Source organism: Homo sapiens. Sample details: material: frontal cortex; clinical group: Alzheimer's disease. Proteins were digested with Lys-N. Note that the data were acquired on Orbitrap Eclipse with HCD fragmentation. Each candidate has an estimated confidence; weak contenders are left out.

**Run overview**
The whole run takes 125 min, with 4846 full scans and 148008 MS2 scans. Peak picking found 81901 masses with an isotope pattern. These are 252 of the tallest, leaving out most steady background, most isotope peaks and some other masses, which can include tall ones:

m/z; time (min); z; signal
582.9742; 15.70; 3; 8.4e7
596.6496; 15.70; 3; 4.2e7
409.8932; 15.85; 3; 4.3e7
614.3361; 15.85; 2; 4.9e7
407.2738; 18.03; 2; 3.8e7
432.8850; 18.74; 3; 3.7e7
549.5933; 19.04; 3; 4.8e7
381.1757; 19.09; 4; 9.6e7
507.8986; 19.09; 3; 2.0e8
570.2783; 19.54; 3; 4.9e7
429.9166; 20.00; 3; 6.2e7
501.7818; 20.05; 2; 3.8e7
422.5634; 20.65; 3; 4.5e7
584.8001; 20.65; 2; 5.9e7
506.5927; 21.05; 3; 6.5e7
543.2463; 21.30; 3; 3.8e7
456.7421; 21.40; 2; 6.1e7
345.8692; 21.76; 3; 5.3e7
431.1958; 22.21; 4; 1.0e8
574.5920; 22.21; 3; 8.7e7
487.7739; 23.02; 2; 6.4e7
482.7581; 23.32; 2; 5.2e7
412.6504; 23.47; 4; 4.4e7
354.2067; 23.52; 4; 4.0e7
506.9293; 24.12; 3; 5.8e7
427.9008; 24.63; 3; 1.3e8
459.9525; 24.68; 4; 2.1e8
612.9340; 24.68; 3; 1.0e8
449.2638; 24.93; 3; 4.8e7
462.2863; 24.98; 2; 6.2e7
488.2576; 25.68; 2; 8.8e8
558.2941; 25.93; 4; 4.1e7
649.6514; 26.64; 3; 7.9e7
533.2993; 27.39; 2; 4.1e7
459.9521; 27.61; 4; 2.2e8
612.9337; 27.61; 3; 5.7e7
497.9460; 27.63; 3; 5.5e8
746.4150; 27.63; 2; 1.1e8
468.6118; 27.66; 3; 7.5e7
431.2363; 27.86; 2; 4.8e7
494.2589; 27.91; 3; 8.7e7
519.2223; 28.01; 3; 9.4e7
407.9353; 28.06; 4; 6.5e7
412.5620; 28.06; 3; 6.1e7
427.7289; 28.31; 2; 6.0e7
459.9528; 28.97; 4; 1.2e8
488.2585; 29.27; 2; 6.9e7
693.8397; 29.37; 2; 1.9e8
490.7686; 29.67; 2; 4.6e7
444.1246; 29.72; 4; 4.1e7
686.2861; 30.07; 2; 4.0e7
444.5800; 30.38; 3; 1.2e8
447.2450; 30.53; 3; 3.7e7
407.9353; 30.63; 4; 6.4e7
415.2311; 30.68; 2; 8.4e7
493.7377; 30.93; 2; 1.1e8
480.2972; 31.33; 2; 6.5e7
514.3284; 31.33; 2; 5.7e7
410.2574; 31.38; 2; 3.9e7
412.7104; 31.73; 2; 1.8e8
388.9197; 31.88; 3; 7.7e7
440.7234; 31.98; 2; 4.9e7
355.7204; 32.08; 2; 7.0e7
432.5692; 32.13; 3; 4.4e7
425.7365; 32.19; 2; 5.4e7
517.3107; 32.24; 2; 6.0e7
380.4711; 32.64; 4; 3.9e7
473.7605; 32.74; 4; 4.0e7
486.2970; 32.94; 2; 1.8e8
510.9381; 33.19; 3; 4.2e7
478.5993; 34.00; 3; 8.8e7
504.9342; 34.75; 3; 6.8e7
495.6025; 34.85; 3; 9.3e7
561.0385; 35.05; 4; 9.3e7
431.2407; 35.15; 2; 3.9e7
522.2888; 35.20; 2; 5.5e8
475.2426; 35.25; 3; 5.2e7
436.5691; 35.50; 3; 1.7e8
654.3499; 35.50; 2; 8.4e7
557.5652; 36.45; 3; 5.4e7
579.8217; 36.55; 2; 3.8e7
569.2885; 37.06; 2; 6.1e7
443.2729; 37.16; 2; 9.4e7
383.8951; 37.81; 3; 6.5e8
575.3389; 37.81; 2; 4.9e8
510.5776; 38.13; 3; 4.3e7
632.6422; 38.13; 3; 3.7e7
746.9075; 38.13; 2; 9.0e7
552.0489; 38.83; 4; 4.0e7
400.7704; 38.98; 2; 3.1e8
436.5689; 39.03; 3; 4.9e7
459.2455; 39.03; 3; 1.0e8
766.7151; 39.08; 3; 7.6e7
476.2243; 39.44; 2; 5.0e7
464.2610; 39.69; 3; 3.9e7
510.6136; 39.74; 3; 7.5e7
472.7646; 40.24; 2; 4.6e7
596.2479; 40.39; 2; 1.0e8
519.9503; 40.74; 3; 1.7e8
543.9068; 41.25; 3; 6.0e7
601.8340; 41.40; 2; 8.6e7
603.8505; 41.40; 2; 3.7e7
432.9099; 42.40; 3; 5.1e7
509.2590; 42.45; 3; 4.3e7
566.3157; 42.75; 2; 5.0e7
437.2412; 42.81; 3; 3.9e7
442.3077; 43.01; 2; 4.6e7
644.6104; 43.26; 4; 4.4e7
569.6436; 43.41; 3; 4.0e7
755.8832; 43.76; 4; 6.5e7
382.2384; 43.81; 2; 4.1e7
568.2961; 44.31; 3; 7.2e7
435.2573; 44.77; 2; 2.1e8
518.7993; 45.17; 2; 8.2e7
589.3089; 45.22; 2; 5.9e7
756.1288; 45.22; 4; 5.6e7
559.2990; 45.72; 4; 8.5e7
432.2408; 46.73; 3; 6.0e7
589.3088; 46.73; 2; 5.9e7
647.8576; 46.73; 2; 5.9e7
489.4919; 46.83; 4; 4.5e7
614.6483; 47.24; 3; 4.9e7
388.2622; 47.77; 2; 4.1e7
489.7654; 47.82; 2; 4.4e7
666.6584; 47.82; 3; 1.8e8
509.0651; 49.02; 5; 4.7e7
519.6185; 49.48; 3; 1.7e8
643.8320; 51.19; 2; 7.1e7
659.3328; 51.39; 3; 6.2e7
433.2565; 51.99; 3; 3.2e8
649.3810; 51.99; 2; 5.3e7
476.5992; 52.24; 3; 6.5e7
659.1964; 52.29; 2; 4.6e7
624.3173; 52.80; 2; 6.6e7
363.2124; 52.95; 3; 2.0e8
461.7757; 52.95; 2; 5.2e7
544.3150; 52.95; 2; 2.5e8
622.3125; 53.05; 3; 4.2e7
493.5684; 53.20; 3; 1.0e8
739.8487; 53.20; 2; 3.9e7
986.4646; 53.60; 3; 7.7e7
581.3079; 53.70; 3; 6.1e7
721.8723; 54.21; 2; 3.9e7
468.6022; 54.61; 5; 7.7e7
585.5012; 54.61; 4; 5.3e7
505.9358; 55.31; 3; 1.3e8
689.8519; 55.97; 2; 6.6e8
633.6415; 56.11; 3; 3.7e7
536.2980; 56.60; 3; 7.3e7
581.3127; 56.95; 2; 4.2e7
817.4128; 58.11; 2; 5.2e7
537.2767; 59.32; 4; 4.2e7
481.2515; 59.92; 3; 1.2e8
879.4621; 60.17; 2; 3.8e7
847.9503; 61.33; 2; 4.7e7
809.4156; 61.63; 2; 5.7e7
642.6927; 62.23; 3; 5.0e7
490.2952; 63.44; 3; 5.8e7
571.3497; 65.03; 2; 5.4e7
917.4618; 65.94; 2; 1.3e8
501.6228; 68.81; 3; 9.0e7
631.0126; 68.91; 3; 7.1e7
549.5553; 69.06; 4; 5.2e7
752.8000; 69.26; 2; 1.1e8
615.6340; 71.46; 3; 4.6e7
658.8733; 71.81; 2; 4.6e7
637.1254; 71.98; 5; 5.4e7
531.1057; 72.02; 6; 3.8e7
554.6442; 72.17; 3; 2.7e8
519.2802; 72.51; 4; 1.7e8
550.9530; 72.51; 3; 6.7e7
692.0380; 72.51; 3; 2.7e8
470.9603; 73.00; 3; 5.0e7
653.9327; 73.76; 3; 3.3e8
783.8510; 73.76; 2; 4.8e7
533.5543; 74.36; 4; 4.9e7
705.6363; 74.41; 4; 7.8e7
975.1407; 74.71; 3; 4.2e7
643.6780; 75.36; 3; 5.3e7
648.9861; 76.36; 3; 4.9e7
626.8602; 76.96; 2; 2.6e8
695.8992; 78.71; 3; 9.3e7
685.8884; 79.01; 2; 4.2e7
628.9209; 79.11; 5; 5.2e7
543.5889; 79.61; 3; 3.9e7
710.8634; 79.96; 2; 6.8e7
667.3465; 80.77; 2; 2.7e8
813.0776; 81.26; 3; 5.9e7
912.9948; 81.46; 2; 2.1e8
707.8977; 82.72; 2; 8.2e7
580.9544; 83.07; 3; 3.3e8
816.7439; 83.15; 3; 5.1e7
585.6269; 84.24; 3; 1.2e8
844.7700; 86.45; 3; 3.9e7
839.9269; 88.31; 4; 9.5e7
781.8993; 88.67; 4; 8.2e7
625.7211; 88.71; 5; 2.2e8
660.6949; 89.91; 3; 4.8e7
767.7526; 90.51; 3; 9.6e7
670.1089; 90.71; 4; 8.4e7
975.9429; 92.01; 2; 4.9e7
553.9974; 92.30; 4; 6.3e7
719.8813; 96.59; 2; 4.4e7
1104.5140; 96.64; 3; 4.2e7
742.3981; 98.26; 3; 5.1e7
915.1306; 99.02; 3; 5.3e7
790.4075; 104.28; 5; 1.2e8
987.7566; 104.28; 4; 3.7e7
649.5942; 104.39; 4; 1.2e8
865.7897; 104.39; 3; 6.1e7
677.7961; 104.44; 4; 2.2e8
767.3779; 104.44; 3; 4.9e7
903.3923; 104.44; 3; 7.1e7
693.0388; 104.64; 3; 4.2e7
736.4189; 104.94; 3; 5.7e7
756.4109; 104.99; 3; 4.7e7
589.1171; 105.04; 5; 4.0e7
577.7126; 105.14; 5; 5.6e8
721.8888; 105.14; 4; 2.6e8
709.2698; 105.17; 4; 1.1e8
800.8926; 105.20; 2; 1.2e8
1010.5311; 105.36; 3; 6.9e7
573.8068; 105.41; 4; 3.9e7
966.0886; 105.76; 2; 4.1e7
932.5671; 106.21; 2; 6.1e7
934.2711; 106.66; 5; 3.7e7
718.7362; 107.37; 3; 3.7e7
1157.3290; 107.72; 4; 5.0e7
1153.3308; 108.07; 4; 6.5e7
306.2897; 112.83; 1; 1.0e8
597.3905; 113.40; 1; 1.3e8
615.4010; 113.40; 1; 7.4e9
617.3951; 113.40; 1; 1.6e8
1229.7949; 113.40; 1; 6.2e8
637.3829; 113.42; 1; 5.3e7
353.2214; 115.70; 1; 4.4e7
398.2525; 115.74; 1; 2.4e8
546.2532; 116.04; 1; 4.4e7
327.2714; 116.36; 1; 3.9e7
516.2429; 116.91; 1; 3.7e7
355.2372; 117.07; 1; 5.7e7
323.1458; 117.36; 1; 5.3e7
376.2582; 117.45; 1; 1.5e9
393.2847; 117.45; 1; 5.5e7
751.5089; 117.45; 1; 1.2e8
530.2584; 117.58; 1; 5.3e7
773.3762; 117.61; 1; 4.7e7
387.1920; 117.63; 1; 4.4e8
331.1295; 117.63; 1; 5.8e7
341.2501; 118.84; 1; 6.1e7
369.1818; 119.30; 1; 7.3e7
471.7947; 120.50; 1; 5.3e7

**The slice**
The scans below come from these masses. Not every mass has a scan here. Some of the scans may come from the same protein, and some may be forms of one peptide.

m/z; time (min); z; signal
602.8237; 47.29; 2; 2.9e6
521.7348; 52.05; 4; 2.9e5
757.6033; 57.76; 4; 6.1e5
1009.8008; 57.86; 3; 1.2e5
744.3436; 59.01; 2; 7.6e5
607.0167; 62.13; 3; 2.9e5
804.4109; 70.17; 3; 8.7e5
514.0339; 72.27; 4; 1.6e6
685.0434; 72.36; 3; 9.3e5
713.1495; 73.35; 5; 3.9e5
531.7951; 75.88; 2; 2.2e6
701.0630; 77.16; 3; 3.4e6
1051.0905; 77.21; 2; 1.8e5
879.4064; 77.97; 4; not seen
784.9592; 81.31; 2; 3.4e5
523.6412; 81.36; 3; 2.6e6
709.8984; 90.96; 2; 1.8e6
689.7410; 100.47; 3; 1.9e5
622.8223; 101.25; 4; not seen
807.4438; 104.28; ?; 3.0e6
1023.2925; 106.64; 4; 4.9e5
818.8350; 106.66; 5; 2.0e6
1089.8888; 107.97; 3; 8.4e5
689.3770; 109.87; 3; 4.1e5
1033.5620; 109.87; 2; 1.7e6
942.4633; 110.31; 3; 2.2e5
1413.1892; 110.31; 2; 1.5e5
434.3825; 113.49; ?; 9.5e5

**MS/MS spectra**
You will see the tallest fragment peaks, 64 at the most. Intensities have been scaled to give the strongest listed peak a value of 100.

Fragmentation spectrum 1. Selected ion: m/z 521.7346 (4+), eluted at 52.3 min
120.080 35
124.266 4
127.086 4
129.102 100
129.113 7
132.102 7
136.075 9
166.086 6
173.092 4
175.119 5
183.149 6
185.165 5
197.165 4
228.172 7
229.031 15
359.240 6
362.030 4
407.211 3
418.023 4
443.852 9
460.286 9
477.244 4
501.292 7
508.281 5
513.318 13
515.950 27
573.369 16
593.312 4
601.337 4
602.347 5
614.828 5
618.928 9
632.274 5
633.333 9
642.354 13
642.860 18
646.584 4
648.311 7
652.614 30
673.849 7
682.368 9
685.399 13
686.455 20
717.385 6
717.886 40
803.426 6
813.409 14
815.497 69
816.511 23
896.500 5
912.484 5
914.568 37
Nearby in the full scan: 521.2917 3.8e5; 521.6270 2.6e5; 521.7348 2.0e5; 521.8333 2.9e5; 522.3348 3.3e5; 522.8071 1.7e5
Annotation: nothing assigned
Assignment: unassigned

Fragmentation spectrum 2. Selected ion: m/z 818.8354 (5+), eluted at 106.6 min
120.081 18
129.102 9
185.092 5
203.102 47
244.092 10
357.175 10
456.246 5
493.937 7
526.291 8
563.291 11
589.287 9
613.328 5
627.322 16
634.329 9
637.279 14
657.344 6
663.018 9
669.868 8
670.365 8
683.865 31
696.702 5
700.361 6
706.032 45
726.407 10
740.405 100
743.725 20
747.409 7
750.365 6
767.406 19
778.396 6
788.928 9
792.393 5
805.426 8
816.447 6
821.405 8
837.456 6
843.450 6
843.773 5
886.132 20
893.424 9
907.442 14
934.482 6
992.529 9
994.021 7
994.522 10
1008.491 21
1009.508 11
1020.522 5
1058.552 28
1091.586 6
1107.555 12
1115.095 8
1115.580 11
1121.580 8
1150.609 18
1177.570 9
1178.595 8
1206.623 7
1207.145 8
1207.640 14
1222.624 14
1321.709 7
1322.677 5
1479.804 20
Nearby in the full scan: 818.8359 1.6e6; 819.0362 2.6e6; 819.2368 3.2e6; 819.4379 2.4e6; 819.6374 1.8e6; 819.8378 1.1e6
Annotation:
203.102	y2
563.291	y5
634.329	y6
747.409	y7
907.442	y8
1008.491	y9
1121.580	y10
1222.624	y11
627.322	b11²⁺
683.865	b12²⁺
456.246	b12³⁺
1479.804	b13
740.405	b13²⁺
493.937	b13³⁺
788.928	b14²⁺
526.291	b14³⁺
837.456	b15²⁺
994.021	b18²⁺
663.018	b18³⁺
1058.552	b19²⁺
706.032	b19³⁺
1115.095	b20²⁺
743.725	b20³⁺
1150.609	b21²⁺
767.406	b21³⁺
1207.145	b22²⁺
886.132	b24³⁺
185.092	y2-H2O
244.092	NE internal
357.175	LNE internal
637.279	PPPSEE internal
120.081	immonium F
994.522	b18²⁺ 13C
1207.640	b22²⁺ 13C
Assignment: KSGNTFRPEVHLLPPPSEELALNELVTLTC[+57.0215]LARGFSP
Confidence in the match: very high, 99%
From: Immunoglobulin heavy constant alpha 1 (IGHA1, P01876) (or a close relative)

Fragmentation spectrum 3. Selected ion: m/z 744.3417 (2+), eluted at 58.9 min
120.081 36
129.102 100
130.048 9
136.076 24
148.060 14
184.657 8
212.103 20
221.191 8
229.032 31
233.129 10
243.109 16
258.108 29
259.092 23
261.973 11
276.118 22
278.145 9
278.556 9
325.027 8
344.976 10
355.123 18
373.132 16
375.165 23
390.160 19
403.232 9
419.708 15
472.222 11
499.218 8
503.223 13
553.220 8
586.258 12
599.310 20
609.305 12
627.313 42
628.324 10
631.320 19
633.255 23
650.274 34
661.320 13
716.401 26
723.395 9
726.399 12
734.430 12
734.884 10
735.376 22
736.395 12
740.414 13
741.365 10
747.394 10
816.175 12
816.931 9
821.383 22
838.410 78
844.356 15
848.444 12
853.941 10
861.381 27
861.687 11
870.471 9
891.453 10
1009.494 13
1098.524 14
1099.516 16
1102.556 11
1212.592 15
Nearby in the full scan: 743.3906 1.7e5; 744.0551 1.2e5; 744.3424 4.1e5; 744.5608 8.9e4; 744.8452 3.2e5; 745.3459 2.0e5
Annotation:
148.060	y1
276.118	y2
390.160	y3
553.220	y4
650.274	y5
861.381	y7
627.313	b5
838.410	b7
419.708	b7²⁺
1098.524	b9
130.048	y1-H2O
258.108	y2-H2O
259.092	y2-NH3
373.132	y3-NH3
633.255	y5-NH3
844.356	y7-NH3
609.305	b5-H2O
821.383	b7-NH3
212.103	PN internal
243.109	NQ internal
375.165	NPY internal
499.218	TSYF internal
503.223	PYNQ internal
586.258	PNPYN internal
120.081	immonium F
136.076	immonium Y
Assignment: KTSYFPNPYNQE
Confidence in the match: very high, 99%
From: Secretogranin-2 (SCG2, P13521)

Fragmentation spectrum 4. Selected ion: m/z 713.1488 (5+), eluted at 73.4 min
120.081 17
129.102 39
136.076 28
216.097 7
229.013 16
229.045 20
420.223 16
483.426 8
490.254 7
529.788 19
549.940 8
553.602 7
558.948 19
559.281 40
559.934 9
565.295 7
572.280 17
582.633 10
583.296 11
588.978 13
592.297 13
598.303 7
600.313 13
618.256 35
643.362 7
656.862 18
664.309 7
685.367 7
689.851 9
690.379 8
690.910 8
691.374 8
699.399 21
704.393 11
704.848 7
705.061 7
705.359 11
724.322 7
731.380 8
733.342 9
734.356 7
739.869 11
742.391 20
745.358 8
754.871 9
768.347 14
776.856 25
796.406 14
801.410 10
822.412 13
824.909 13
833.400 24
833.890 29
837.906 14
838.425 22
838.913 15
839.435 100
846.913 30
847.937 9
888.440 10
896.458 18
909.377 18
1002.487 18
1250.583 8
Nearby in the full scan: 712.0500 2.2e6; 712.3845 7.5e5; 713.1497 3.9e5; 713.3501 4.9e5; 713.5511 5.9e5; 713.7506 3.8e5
Annotation: nothing assigned
Assignment: unassigned

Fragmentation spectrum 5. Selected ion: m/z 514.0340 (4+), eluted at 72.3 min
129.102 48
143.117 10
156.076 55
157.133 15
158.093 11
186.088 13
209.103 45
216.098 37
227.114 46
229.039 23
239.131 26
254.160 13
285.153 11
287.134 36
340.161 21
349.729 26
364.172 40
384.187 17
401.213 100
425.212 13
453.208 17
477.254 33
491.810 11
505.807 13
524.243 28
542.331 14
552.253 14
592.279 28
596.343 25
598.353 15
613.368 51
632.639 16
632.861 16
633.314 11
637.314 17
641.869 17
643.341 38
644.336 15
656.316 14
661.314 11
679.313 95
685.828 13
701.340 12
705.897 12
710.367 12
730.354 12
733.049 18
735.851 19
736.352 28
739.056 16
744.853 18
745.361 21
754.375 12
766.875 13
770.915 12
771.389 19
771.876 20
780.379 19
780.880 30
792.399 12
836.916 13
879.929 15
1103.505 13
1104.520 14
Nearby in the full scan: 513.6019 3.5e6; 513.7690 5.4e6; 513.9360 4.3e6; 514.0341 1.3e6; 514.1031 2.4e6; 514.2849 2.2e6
Annotation:
401.213	y3
643.341	y5
771.389	y6
505.807	b8²⁺
598.353	b10²⁺
641.869	b11²⁺
705.897	b12²⁺
287.134	y2-NH3
384.187	y3-NH3
754.375	y6-NH3
632.861	b11-H2O²⁺
Assignment: KDVLVRWLQGSQELPRE
Confidence in the match: high, 90%
From: Immunoglobulin heavy constant alpha 1 (IGHA1, P01876) (or a close relative)

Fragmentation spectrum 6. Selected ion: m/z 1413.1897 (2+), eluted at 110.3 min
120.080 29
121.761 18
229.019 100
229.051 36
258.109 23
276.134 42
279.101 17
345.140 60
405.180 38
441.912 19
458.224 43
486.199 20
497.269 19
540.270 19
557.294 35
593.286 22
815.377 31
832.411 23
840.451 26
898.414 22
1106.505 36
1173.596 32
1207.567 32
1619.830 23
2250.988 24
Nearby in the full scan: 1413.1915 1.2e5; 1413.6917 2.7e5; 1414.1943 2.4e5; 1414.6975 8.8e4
Annotation:
593.286	y5
345.140	b3
458.224	b4
557.294	b5
815.377	b7
1106.505	b9
1207.567	b10
540.270	b5-NH3
405.180	FQE internal
497.269	PQSLA internal
120.080	immonium F
Assignment: TNEIVEEQYTPQSLATLESVFQELG
Confidence in the match: high, 90%
From: Secretogranin-2 (SCG2, P13521)

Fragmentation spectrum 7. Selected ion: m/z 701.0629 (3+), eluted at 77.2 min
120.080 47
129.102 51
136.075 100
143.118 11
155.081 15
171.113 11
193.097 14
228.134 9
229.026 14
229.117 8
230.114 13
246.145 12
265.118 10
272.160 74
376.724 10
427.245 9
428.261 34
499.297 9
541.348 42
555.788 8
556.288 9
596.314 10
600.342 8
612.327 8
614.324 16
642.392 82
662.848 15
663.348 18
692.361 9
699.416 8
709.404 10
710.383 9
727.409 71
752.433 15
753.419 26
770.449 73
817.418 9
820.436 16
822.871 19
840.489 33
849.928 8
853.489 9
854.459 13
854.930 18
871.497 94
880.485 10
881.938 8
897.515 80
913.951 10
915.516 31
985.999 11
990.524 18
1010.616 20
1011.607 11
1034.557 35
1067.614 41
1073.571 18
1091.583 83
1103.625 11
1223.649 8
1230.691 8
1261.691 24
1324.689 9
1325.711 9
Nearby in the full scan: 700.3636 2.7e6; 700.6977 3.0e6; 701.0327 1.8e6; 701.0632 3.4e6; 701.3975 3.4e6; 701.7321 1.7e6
Annotation:
272.160	y3
428.261	y4
541.348	y5
642.392	y6
770.449	y7
871.497	y8
1034.557	y9
1091.583	y10
1261.691	y12
880.485	y17²⁺
614.324	b6
727.409	b7
840.489	b8
897.515	b9
1067.614	b11
1230.691	b12
915.516	b17²⁺
752.433	y7-H2O
753.419	y7-NH3
376.724	y7-H2O²⁺
853.489	y8-H2O
427.245	y8-H2O²⁺
1073.571	y10-H2O
596.314	b6-H2O
709.404	b7-H2O
710.383	b7-NH3
699.416	a7
143.118	IG-CO internal
155.081	PG internal
171.113	IG internal
228.134	GLG internal
230.114	TQ internal
265.118	YT internal
499.297	QTLR internal
136.075	immonium Y
Assignment: KVNNASLIGLGYTQTLRPGV
Confidence in the match: very high, 99%
From: Non-selective voltage-gated ion channel VDAC3 (VDAC3, Q9Y277)

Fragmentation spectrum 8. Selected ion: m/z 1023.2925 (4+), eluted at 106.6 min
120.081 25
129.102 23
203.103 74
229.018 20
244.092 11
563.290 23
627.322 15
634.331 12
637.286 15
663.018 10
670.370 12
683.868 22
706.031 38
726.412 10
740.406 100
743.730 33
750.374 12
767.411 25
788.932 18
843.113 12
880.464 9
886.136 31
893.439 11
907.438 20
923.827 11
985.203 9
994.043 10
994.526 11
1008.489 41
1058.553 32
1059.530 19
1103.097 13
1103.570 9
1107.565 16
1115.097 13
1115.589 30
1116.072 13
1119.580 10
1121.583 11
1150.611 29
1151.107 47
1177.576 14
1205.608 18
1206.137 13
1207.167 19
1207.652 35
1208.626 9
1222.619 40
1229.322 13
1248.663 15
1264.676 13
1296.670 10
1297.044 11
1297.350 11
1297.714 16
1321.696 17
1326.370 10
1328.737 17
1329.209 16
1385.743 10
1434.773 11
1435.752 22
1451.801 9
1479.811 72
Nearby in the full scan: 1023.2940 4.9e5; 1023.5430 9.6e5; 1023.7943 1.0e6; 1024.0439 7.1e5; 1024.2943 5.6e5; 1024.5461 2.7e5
Same neutral mass as scan 2, at another charge and at about the same time. Recurring here: that scan's b24³⁺, y2, y5, y6, y8, y9, y10 and y11.
Annotation:
203.103	y2
563.290	y5
634.331	y6
907.438	y8
1008.489	y9
1121.583	y10
1222.619	y11
1321.696	y12
1434.773	y13
627.322	b11²⁺
683.868	b12²⁺
1479.811	b13
740.406	b13²⁺
788.932	b14²⁺
994.043	b18²⁺
663.018	b18³⁺
1058.553	b19²⁺
706.031	b19³⁺
1115.097	b20²⁺
743.730	b20³⁺
1150.611	b21²⁺
767.411	b21³⁺
1207.167	b22²⁺
843.113	b23³⁺
886.136	b24³⁺
923.827	b25³⁺
1296.670	b35³⁺
1103.570	y10-H2O
1205.608	y11-NH3
1248.663	y23-H2O²⁺
244.092	NE internal
637.286	PPPSEE internal
120.081	immonium F
1115.589	b20²⁺ 13C
1151.107	b21²⁺ 13C
Assignment: KSGNTFRPEVHLLPPPSEELALNELVTLTC[+57.0215]LARGFSP
Confidence in the match: very high, 99%
From: Immunoglobulin heavy constant alpha 1 (IGHA1, P01876) (or a close relative)

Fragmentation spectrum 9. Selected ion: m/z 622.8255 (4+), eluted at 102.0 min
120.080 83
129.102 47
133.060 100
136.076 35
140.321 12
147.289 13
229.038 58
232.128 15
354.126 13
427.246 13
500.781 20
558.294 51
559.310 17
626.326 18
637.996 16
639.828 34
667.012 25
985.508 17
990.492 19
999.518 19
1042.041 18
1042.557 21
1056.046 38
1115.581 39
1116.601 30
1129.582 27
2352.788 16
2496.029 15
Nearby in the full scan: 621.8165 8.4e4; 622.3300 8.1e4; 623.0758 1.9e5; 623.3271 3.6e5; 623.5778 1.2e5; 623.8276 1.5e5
Annotation: nothing assigned
Assignment: unknown

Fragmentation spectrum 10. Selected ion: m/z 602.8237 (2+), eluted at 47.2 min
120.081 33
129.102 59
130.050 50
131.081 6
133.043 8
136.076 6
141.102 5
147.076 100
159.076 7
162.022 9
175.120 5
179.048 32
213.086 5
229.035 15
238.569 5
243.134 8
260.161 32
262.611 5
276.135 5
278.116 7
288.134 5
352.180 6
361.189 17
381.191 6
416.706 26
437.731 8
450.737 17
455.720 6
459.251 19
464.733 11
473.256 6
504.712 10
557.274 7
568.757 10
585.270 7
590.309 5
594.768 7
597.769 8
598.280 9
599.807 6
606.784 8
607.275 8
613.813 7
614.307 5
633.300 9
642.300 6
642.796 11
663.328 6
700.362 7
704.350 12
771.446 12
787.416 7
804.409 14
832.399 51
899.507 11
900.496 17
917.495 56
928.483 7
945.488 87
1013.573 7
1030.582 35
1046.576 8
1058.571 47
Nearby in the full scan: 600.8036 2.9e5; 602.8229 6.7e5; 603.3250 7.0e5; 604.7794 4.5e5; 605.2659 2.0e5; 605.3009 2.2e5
Annotation:
147.076	y1
260.161	y2
771.446	y6
899.507	y7
1046.576	y8
159.076	b2
590.309	b5
704.350	b6
832.399	b7
416.706	b7²⁺
945.488	b8
473.256	b8²⁺
1058.571	b9
130.050	y1-NH3
243.134	y2-NH3
288.134	b3-H2O
464.733	b8-NH3²⁺
131.081	a2
804.409	a7
917.495	a8
1030.582	a9
276.135	FQ internal
120.081	immonium F
Assignment: ASFQRNQLLQ
Confidence in the match: very high, 99%
From: Secretogranin-2 (SCG2, P13521)

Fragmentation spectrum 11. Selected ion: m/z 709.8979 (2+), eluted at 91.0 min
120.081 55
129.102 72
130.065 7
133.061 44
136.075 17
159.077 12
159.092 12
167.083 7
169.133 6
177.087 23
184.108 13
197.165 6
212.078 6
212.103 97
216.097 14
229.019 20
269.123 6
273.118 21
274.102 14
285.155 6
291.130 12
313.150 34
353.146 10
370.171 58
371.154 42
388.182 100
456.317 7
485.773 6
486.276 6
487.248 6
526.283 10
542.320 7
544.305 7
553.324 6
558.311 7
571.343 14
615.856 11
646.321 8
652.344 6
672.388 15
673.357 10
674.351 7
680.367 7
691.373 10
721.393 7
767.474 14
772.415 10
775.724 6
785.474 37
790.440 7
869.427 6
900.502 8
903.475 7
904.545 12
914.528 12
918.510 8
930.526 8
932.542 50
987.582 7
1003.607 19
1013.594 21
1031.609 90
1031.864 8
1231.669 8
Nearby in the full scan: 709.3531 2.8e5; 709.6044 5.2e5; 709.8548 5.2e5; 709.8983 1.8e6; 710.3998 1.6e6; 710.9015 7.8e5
Annotation:
177.087	y2
291.130	y3
388.182	y4
487.248	y5
456.317	b4
571.343	b5
672.388	b6
785.474	b7
932.542	b8
1031.609	b9
159.077	y2-H2O
273.118	y3-H2O
274.102	y3-NH3
370.171	y4-H2O
371.154	y4-NH3
914.528	b8-H2O
1013.594	b9-H2O
904.545	a8
184.108	PN-CO internal
212.103	PN internal
216.097	NT internal
313.150	PNT internal
120.081	immonium F
Assignment: KLTLDTIFVPNTG
Confidence in the match: very high, 99%
From: Non-selective voltage-gated ion channel VDAC3 (VDAC3, Q9Y277)

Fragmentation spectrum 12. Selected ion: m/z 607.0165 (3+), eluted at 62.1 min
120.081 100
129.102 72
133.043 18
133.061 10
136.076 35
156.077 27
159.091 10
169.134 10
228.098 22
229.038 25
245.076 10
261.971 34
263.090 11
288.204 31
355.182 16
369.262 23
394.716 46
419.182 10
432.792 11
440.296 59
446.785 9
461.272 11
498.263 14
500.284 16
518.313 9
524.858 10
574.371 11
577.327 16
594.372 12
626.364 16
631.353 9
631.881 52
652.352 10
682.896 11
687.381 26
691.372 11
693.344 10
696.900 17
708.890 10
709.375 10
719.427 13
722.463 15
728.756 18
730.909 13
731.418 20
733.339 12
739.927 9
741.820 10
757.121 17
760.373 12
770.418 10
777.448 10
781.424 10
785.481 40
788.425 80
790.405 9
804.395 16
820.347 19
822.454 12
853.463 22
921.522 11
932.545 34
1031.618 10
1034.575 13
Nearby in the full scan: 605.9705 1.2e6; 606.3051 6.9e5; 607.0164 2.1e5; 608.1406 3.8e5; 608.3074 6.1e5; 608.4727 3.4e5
Compared with scan 11, the neutral mass is about 400.25 Da heavier. The peaks in common include that scan's b7, b8 and b9. Shifted by that mass: that scan's y2 to 577.327 (y6 here), y3 to 691.372 (y7 here), y4 to 788.425 (y8 here).
Annotation:
577.327	y6
691.372	y7
788.425	y8
394.716	y8²⁺
1034.575	y10
785.481	b7
932.545	b8
1031.618	b9
770.418	y8-H2O
461.272	TIFV internal
498.263	PNTGK internal
626.364	PNTGKK internal
120.081	immonium F
Assignment: KLTLDTIFVPNTGKKSG
Confidence in the match: high, 90%
From: Non-selective voltage-gated ion channel VDAC3 (VDAC3, Q9Y277)

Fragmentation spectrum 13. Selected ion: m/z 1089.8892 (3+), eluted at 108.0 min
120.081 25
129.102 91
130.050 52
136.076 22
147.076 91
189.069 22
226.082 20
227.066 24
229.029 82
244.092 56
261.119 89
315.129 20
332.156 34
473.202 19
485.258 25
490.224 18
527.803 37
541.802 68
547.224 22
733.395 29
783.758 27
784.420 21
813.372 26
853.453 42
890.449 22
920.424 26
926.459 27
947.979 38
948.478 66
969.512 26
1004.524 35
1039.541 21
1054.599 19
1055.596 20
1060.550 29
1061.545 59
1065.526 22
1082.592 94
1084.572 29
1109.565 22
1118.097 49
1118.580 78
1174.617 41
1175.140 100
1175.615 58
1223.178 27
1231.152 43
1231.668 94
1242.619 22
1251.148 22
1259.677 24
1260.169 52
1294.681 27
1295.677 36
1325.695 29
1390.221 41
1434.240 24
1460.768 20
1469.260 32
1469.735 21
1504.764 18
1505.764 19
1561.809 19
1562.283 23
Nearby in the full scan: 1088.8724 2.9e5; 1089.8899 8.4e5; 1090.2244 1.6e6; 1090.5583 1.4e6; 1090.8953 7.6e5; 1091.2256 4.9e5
Annotation:
147.076	y1
261.119	y2
332.156	y3
490.224	y5
920.424	y9
969.512	b10
485.258	b10²⁺
1082.592	b11
541.802	b11²⁺
1294.681	b13
890.449	b18²⁺
947.979	b19²⁺
1004.524	b20²⁺
1118.097	b22²⁺
1174.617	b23²⁺
1231.152	b24²⁺
1259.677	b25²⁺
130.050	y1-NH3
244.092	y2-NH3
315.129	y3-NH3
473.202	y5-NH3
1242.619	y12-H2O
1109.565	b22-NH3²⁺
1251.148	b25-NH3²⁺
1054.599	a11
948.478	b19²⁺ 13C
1055.596	a11 13C
1260.169	b25²⁺ 13C
1295.677	b13 13C
Assignment: KTPGRAGTEALPDGLSVEDILNLLGMESAANQ
Confidence in the match: high, 90%
From: Secretogranin-2 (SCG2, P13521)

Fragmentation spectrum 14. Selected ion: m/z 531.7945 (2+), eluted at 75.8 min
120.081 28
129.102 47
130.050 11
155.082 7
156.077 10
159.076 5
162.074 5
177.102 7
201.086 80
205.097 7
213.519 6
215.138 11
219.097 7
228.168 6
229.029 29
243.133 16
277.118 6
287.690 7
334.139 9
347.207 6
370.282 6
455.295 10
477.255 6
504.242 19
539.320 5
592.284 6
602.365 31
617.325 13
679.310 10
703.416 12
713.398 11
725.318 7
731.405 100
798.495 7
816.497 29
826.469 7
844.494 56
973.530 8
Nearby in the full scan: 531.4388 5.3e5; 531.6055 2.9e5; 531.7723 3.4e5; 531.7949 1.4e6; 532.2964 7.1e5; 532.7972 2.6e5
Annotation:
219.097	y2
228.168	b2
455.295	b5
602.365	b6
731.405	b7
844.494	b8
973.530	b9
201.086	y2-H2O
713.398	b7-H2O
826.469	b8-H2O
816.497	a8
177.102	GF-CO internal
205.097	GF internal
215.138	EL-CO internal
243.133	EL internal
277.118	FE internal
334.139	GFE internal
120.081	immonium F
Assignment: KVGLGFELEA
Confidence in the match: very high, 99%
From: Non-selective voltage-gated ion channel VDAC3 (VDAC3, Q9Y277)

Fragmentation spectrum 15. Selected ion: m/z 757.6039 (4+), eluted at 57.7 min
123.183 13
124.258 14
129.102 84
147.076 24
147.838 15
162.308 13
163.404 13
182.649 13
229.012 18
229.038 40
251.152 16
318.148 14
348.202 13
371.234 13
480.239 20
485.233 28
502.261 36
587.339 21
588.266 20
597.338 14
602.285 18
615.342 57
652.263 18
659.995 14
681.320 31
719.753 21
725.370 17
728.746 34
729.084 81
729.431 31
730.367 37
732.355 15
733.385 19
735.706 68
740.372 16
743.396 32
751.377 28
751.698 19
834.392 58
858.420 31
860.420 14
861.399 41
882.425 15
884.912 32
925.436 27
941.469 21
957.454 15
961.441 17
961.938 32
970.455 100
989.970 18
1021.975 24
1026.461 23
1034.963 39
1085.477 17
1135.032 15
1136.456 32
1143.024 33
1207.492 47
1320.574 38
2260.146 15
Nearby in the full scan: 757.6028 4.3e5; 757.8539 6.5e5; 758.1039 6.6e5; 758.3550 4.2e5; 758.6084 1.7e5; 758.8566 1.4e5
Annotation:
732.355	y6
861.399	y7
1136.456	y9
1207.492	y10
1320.574	y11
834.392	y14²⁺
884.912	y15²⁺
970.455	y17²⁺
1034.963	y18²⁺
1085.477	y19²⁺
1143.024	y20²⁺
502.261	b5
615.342	b6
743.396	b7
858.420	b8
480.239	b9²⁺
961.441	y17-H2O²⁺
961.938	y17-NH3²⁺
1026.461	y18-NH3²⁺
485.233	b5-NH3
597.338	b6-H2O
941.469	b9-H2O
251.152	LH internal
348.202	PLH internal
Assignment: KASTNIQDTEGNTPLHLAC[+57.0215]DEERVEEA
Confidence in the match: very high, 99%
From: 26S proteasome non-ATPase regulatory subunit 10 (PSMD10, O75832)

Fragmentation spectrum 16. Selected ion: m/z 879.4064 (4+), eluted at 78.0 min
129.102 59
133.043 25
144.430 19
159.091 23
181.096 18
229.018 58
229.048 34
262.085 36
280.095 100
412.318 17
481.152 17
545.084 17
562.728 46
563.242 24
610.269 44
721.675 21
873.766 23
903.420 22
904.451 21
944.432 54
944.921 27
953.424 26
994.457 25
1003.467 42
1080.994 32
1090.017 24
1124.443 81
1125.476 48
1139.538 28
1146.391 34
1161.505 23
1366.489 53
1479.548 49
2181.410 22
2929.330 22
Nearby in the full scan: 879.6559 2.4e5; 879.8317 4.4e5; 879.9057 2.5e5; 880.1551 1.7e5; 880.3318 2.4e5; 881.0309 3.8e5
Annotation:
610.269	y5
1124.443	y10
562.728	y10²⁺
953.424	b17²⁺
1090.017	b20²⁺
1139.538	b21²⁺
944.432	b17-H2O²⁺
944.921	b17-NH3²⁺
994.457	b18-NH3²⁺
1080.994	b20-H2O²⁺
133.043	immonium C(cam)
159.091	immonium W
Assignment: KSAVQGPPERDLC[+57.0215]GC[+57.0215]YSVSSVLPGC[+57.0215]AEPWNHG
Confidence in the match: low, 60%
From: Immunoglobulin heavy constant alpha 1 (IGHA1, P01876), if the peptide is right

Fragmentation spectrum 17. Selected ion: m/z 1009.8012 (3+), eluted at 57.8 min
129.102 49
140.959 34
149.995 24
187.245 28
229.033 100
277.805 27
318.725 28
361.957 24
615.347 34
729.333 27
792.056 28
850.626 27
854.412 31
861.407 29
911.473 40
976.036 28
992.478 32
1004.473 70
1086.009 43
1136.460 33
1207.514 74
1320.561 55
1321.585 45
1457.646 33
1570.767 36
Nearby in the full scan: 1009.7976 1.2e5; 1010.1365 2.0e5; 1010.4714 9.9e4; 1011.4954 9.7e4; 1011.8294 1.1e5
The same neutral mass as scan 15, in a different charge state and at about the same time. Recurring here: that scan's b6, y7, y9 and y11.
Annotation:
861.407	y7
1136.460	y9
1320.561	y11
1457.646	y12
615.347	b6
729.333	b14²⁺
1570.767	b15
854.412	b16²⁺
Assignment: KASTNIQDTEGNTPLHLAC[+57.0215]DEERVEEA
Confidence in the match: low, 60%
From: 26S proteasome non-ATPase regulatory subunit 10 (PSMD10, O75832), if the peptide is right

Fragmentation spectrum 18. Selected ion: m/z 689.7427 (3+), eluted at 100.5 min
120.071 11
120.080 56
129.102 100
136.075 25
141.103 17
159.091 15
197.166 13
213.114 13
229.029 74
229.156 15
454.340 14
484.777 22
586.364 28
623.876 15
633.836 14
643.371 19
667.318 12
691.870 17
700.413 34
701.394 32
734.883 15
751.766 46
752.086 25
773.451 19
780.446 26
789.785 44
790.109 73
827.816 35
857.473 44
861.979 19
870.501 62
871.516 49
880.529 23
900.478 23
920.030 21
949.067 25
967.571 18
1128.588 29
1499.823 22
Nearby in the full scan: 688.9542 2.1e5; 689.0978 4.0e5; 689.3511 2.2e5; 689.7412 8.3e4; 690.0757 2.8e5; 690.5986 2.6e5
Annotation:
229.156	y2
643.371	b7
900.478	b9
1128.588	b11
870.501	b17²⁺
920.030	b18²⁺
141.103	b3-H2O²⁺
691.870	b14-NH3²⁺
861.979	b17-NH3²⁺
967.571	b19-H2O²⁺
454.340	KLVL internal
Assignment: KGLGSTVQEIDLTGVKLVLP
Confidence in the match: high, 90%
From: Isochorismatase domain-containing protein 1 (ISOC1, Q96CN7)

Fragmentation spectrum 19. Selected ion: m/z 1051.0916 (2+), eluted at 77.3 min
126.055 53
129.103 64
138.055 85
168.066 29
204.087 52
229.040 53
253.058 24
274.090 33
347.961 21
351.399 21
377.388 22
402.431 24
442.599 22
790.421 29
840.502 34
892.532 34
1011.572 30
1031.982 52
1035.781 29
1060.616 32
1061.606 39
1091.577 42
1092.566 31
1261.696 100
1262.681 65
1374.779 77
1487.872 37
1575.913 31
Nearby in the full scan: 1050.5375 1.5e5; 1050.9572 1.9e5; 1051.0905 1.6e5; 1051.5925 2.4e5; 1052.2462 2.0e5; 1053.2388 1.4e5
The same neutral mass as scan 7, in a different charge state and at about the same time. Shared peaks include scan 7's b8, y10 and y12.
Annotation:
1091.577	y10
1261.696	y12
1374.779	y13
1487.872	y14
840.502	b8
Assignment: KVNNASLIGLGYTQTLRPGV
Confidence in the match: low, 60%
From: Non-selective voltage-gated ion channel VDAC3 (VDAC3, Q9Y277), if the peptide is right

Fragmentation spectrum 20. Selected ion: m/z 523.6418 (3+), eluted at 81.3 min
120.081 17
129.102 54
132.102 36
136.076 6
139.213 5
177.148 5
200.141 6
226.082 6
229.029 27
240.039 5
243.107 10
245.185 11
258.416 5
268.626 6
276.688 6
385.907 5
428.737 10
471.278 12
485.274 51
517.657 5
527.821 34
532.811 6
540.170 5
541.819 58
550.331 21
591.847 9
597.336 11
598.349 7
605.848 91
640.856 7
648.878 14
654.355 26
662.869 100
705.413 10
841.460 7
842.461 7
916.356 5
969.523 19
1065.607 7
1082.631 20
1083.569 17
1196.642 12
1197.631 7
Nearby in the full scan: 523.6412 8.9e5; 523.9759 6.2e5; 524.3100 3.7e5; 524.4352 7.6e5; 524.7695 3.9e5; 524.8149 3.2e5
Annotation:
132.102	y1
245.185	y2
428.737	b8²⁺
485.274	b9²⁺
1082.631	b10
541.819	b10²⁺
605.848	b11²⁺
662.869	b12²⁺
1065.607	b10-NH3
532.811	b10-H2O²⁺
597.336	b11-NH3²⁺
654.355	b12-NH3²⁺
243.107	QN internal
Assignment: KLNATGRDLLQNLL
Confidence in the match: high, 90%
From: Cyclin-dependent kinase 5 (CDK5, Q00535)

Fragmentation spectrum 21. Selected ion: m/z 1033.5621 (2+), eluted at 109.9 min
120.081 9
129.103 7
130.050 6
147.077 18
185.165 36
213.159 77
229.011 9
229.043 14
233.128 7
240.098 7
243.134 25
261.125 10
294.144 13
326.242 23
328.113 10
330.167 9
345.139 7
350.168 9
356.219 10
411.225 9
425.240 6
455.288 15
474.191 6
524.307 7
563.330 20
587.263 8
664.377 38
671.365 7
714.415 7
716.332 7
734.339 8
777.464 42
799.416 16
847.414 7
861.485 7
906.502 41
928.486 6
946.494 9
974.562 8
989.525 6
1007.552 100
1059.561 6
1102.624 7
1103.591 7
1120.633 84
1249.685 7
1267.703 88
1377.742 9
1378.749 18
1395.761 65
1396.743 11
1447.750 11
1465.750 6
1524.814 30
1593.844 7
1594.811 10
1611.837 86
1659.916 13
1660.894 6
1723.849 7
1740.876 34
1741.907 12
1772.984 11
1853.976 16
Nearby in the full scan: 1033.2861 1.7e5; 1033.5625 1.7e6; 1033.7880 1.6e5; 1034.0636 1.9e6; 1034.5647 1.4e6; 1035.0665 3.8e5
Annotation:
147.077	y1
294.144	y2
563.330	y4
664.377	y5
777.464	y6
906.502	y7
1007.552	y8
1120.633	y9
1267.703	y10
1395.761	y11
1524.814	y12
1611.837	y13
1740.876	y14
1853.976	y15
213.159	b2
326.242	b3
455.288	b4
671.365	b6
799.416	b7
946.494	b8
1059.561	b9
1659.916	b14
1772.984	b15
130.050	y1-NH3
1102.624	y9-H2O
1249.685	y10-H2O
1377.742	y11-H2O
1378.749	y11-NH3
1593.844	y13-H2O
1594.811	y13-NH3
1723.849	y14-NH3
524.307	b5-H2O
928.486	b8-H2O
185.165	a2
243.134	LE internal
330.167	LES internal
345.139	SEQ internal
356.219	LLE internal
120.081	immonium F
Assignment: VLLESEQFLTELTRLFQ
Confidence in the match: very high, 99%
From: Signal recognition particle 14 kDa protein (SRP14, P37108)

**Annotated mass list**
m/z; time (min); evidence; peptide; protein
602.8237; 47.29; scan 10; ASFQRNQLLQ; SCG2
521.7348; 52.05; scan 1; no label; -
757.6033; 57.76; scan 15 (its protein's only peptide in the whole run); KASTNIQDTEGNTPLHLAC[+57.0215]DEERVEEA; PSMD10 (rests on one peptide)
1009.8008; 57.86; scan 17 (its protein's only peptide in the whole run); KASTNIQDTEGNTPLHLAC[+57.0215]DEERVEEA (uncertain); PSMD10, if the peptide is right (rests on one peptide)
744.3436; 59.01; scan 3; KTSYFPNPYNQE; SCG2
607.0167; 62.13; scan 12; KLTLDTIFVPNTGKKSG; VDAC3
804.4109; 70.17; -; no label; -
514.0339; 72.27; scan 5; KDVLVRWLQGSQELPRE; IGHA1 (or a close relative)
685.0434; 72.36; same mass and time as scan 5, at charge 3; KDVLVRWLQGSQELPRE; IGHA1 (or a close relative)
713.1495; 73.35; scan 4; no label; -
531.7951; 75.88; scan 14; KVGLGFELEA; VDAC3
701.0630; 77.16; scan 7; KVNNASLIGLGYTQTLRPGV; VDAC3
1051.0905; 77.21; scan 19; KVNNASLIGLGYTQTLRPGV (uncertain); VDAC3, if the peptide is right
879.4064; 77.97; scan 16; KSAVQGPPERDLC[+57.0215]GC[+57.0215]YSVSSVLPGC[+57.0215]AEPWNHG (uncertain); IGHA1, if the peptide is right
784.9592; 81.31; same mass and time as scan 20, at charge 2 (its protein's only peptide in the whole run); KLNATGRDLLQNLL; CDK5 (rests on one peptide)
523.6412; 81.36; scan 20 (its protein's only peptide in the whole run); KLNATGRDLLQNLL; CDK5 (rests on one peptide)
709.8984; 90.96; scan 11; KLTLDTIFVPNTG; VDAC3
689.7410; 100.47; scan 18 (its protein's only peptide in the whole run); KGLGSTVQEIDLTGVKLVLP; ISOC1 (rests on one peptide)
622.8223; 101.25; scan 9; no label; -
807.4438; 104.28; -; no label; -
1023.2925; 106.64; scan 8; KSGNTFRPEVHLLPPPSEELALNELVTLTC[+57.0215]LARGFSP; IGHA1 (or a close relative)
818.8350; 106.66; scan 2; KSGNTFRPEVHLLPPPSEELALNELVTLTC[+57.0215]LARGFSP; IGHA1 (or a close relative)
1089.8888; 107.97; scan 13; KTPGRAGTEALPDGLSVEDILNLLGMESAANQ; SCG2
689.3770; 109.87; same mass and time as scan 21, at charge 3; VLLESEQFLTELTRLFQ; SRP14
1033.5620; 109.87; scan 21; VLLESEQFLTELTRLFQ; SRP14
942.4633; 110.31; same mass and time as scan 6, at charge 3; TNEIVEEQYTPQSLATLESVFQELG; SCG2
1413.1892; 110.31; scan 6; TNEIVEEQYTPQSLATLESVFQELG; SCG2
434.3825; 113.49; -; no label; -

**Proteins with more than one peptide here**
- Scans 2, 5 and 8: 2 peptides of Immunoglobulin heavy constant alpha 1 (IGHA1, P01876). These scans cover residues 221-274 of its 398 residues. Each could also come from a close relative. Scan 16 may belong here too.
- Scans 3, 6, 10 and 13: 4 peptides of Secretogranin-2 (SCG2, P13521). These scans cover residues 28-37, 182-206 and 417-460 of its 617 residues.
- Scans 7, 11, 12 and 14: 4 peptides of Non-selective voltage-gated ion channel VDAC3 (VDAC3, Q9Y277). These scans cover residues 96-112, 236-255 and 274-283 of its 283 residues. Scan 19 may belong here too.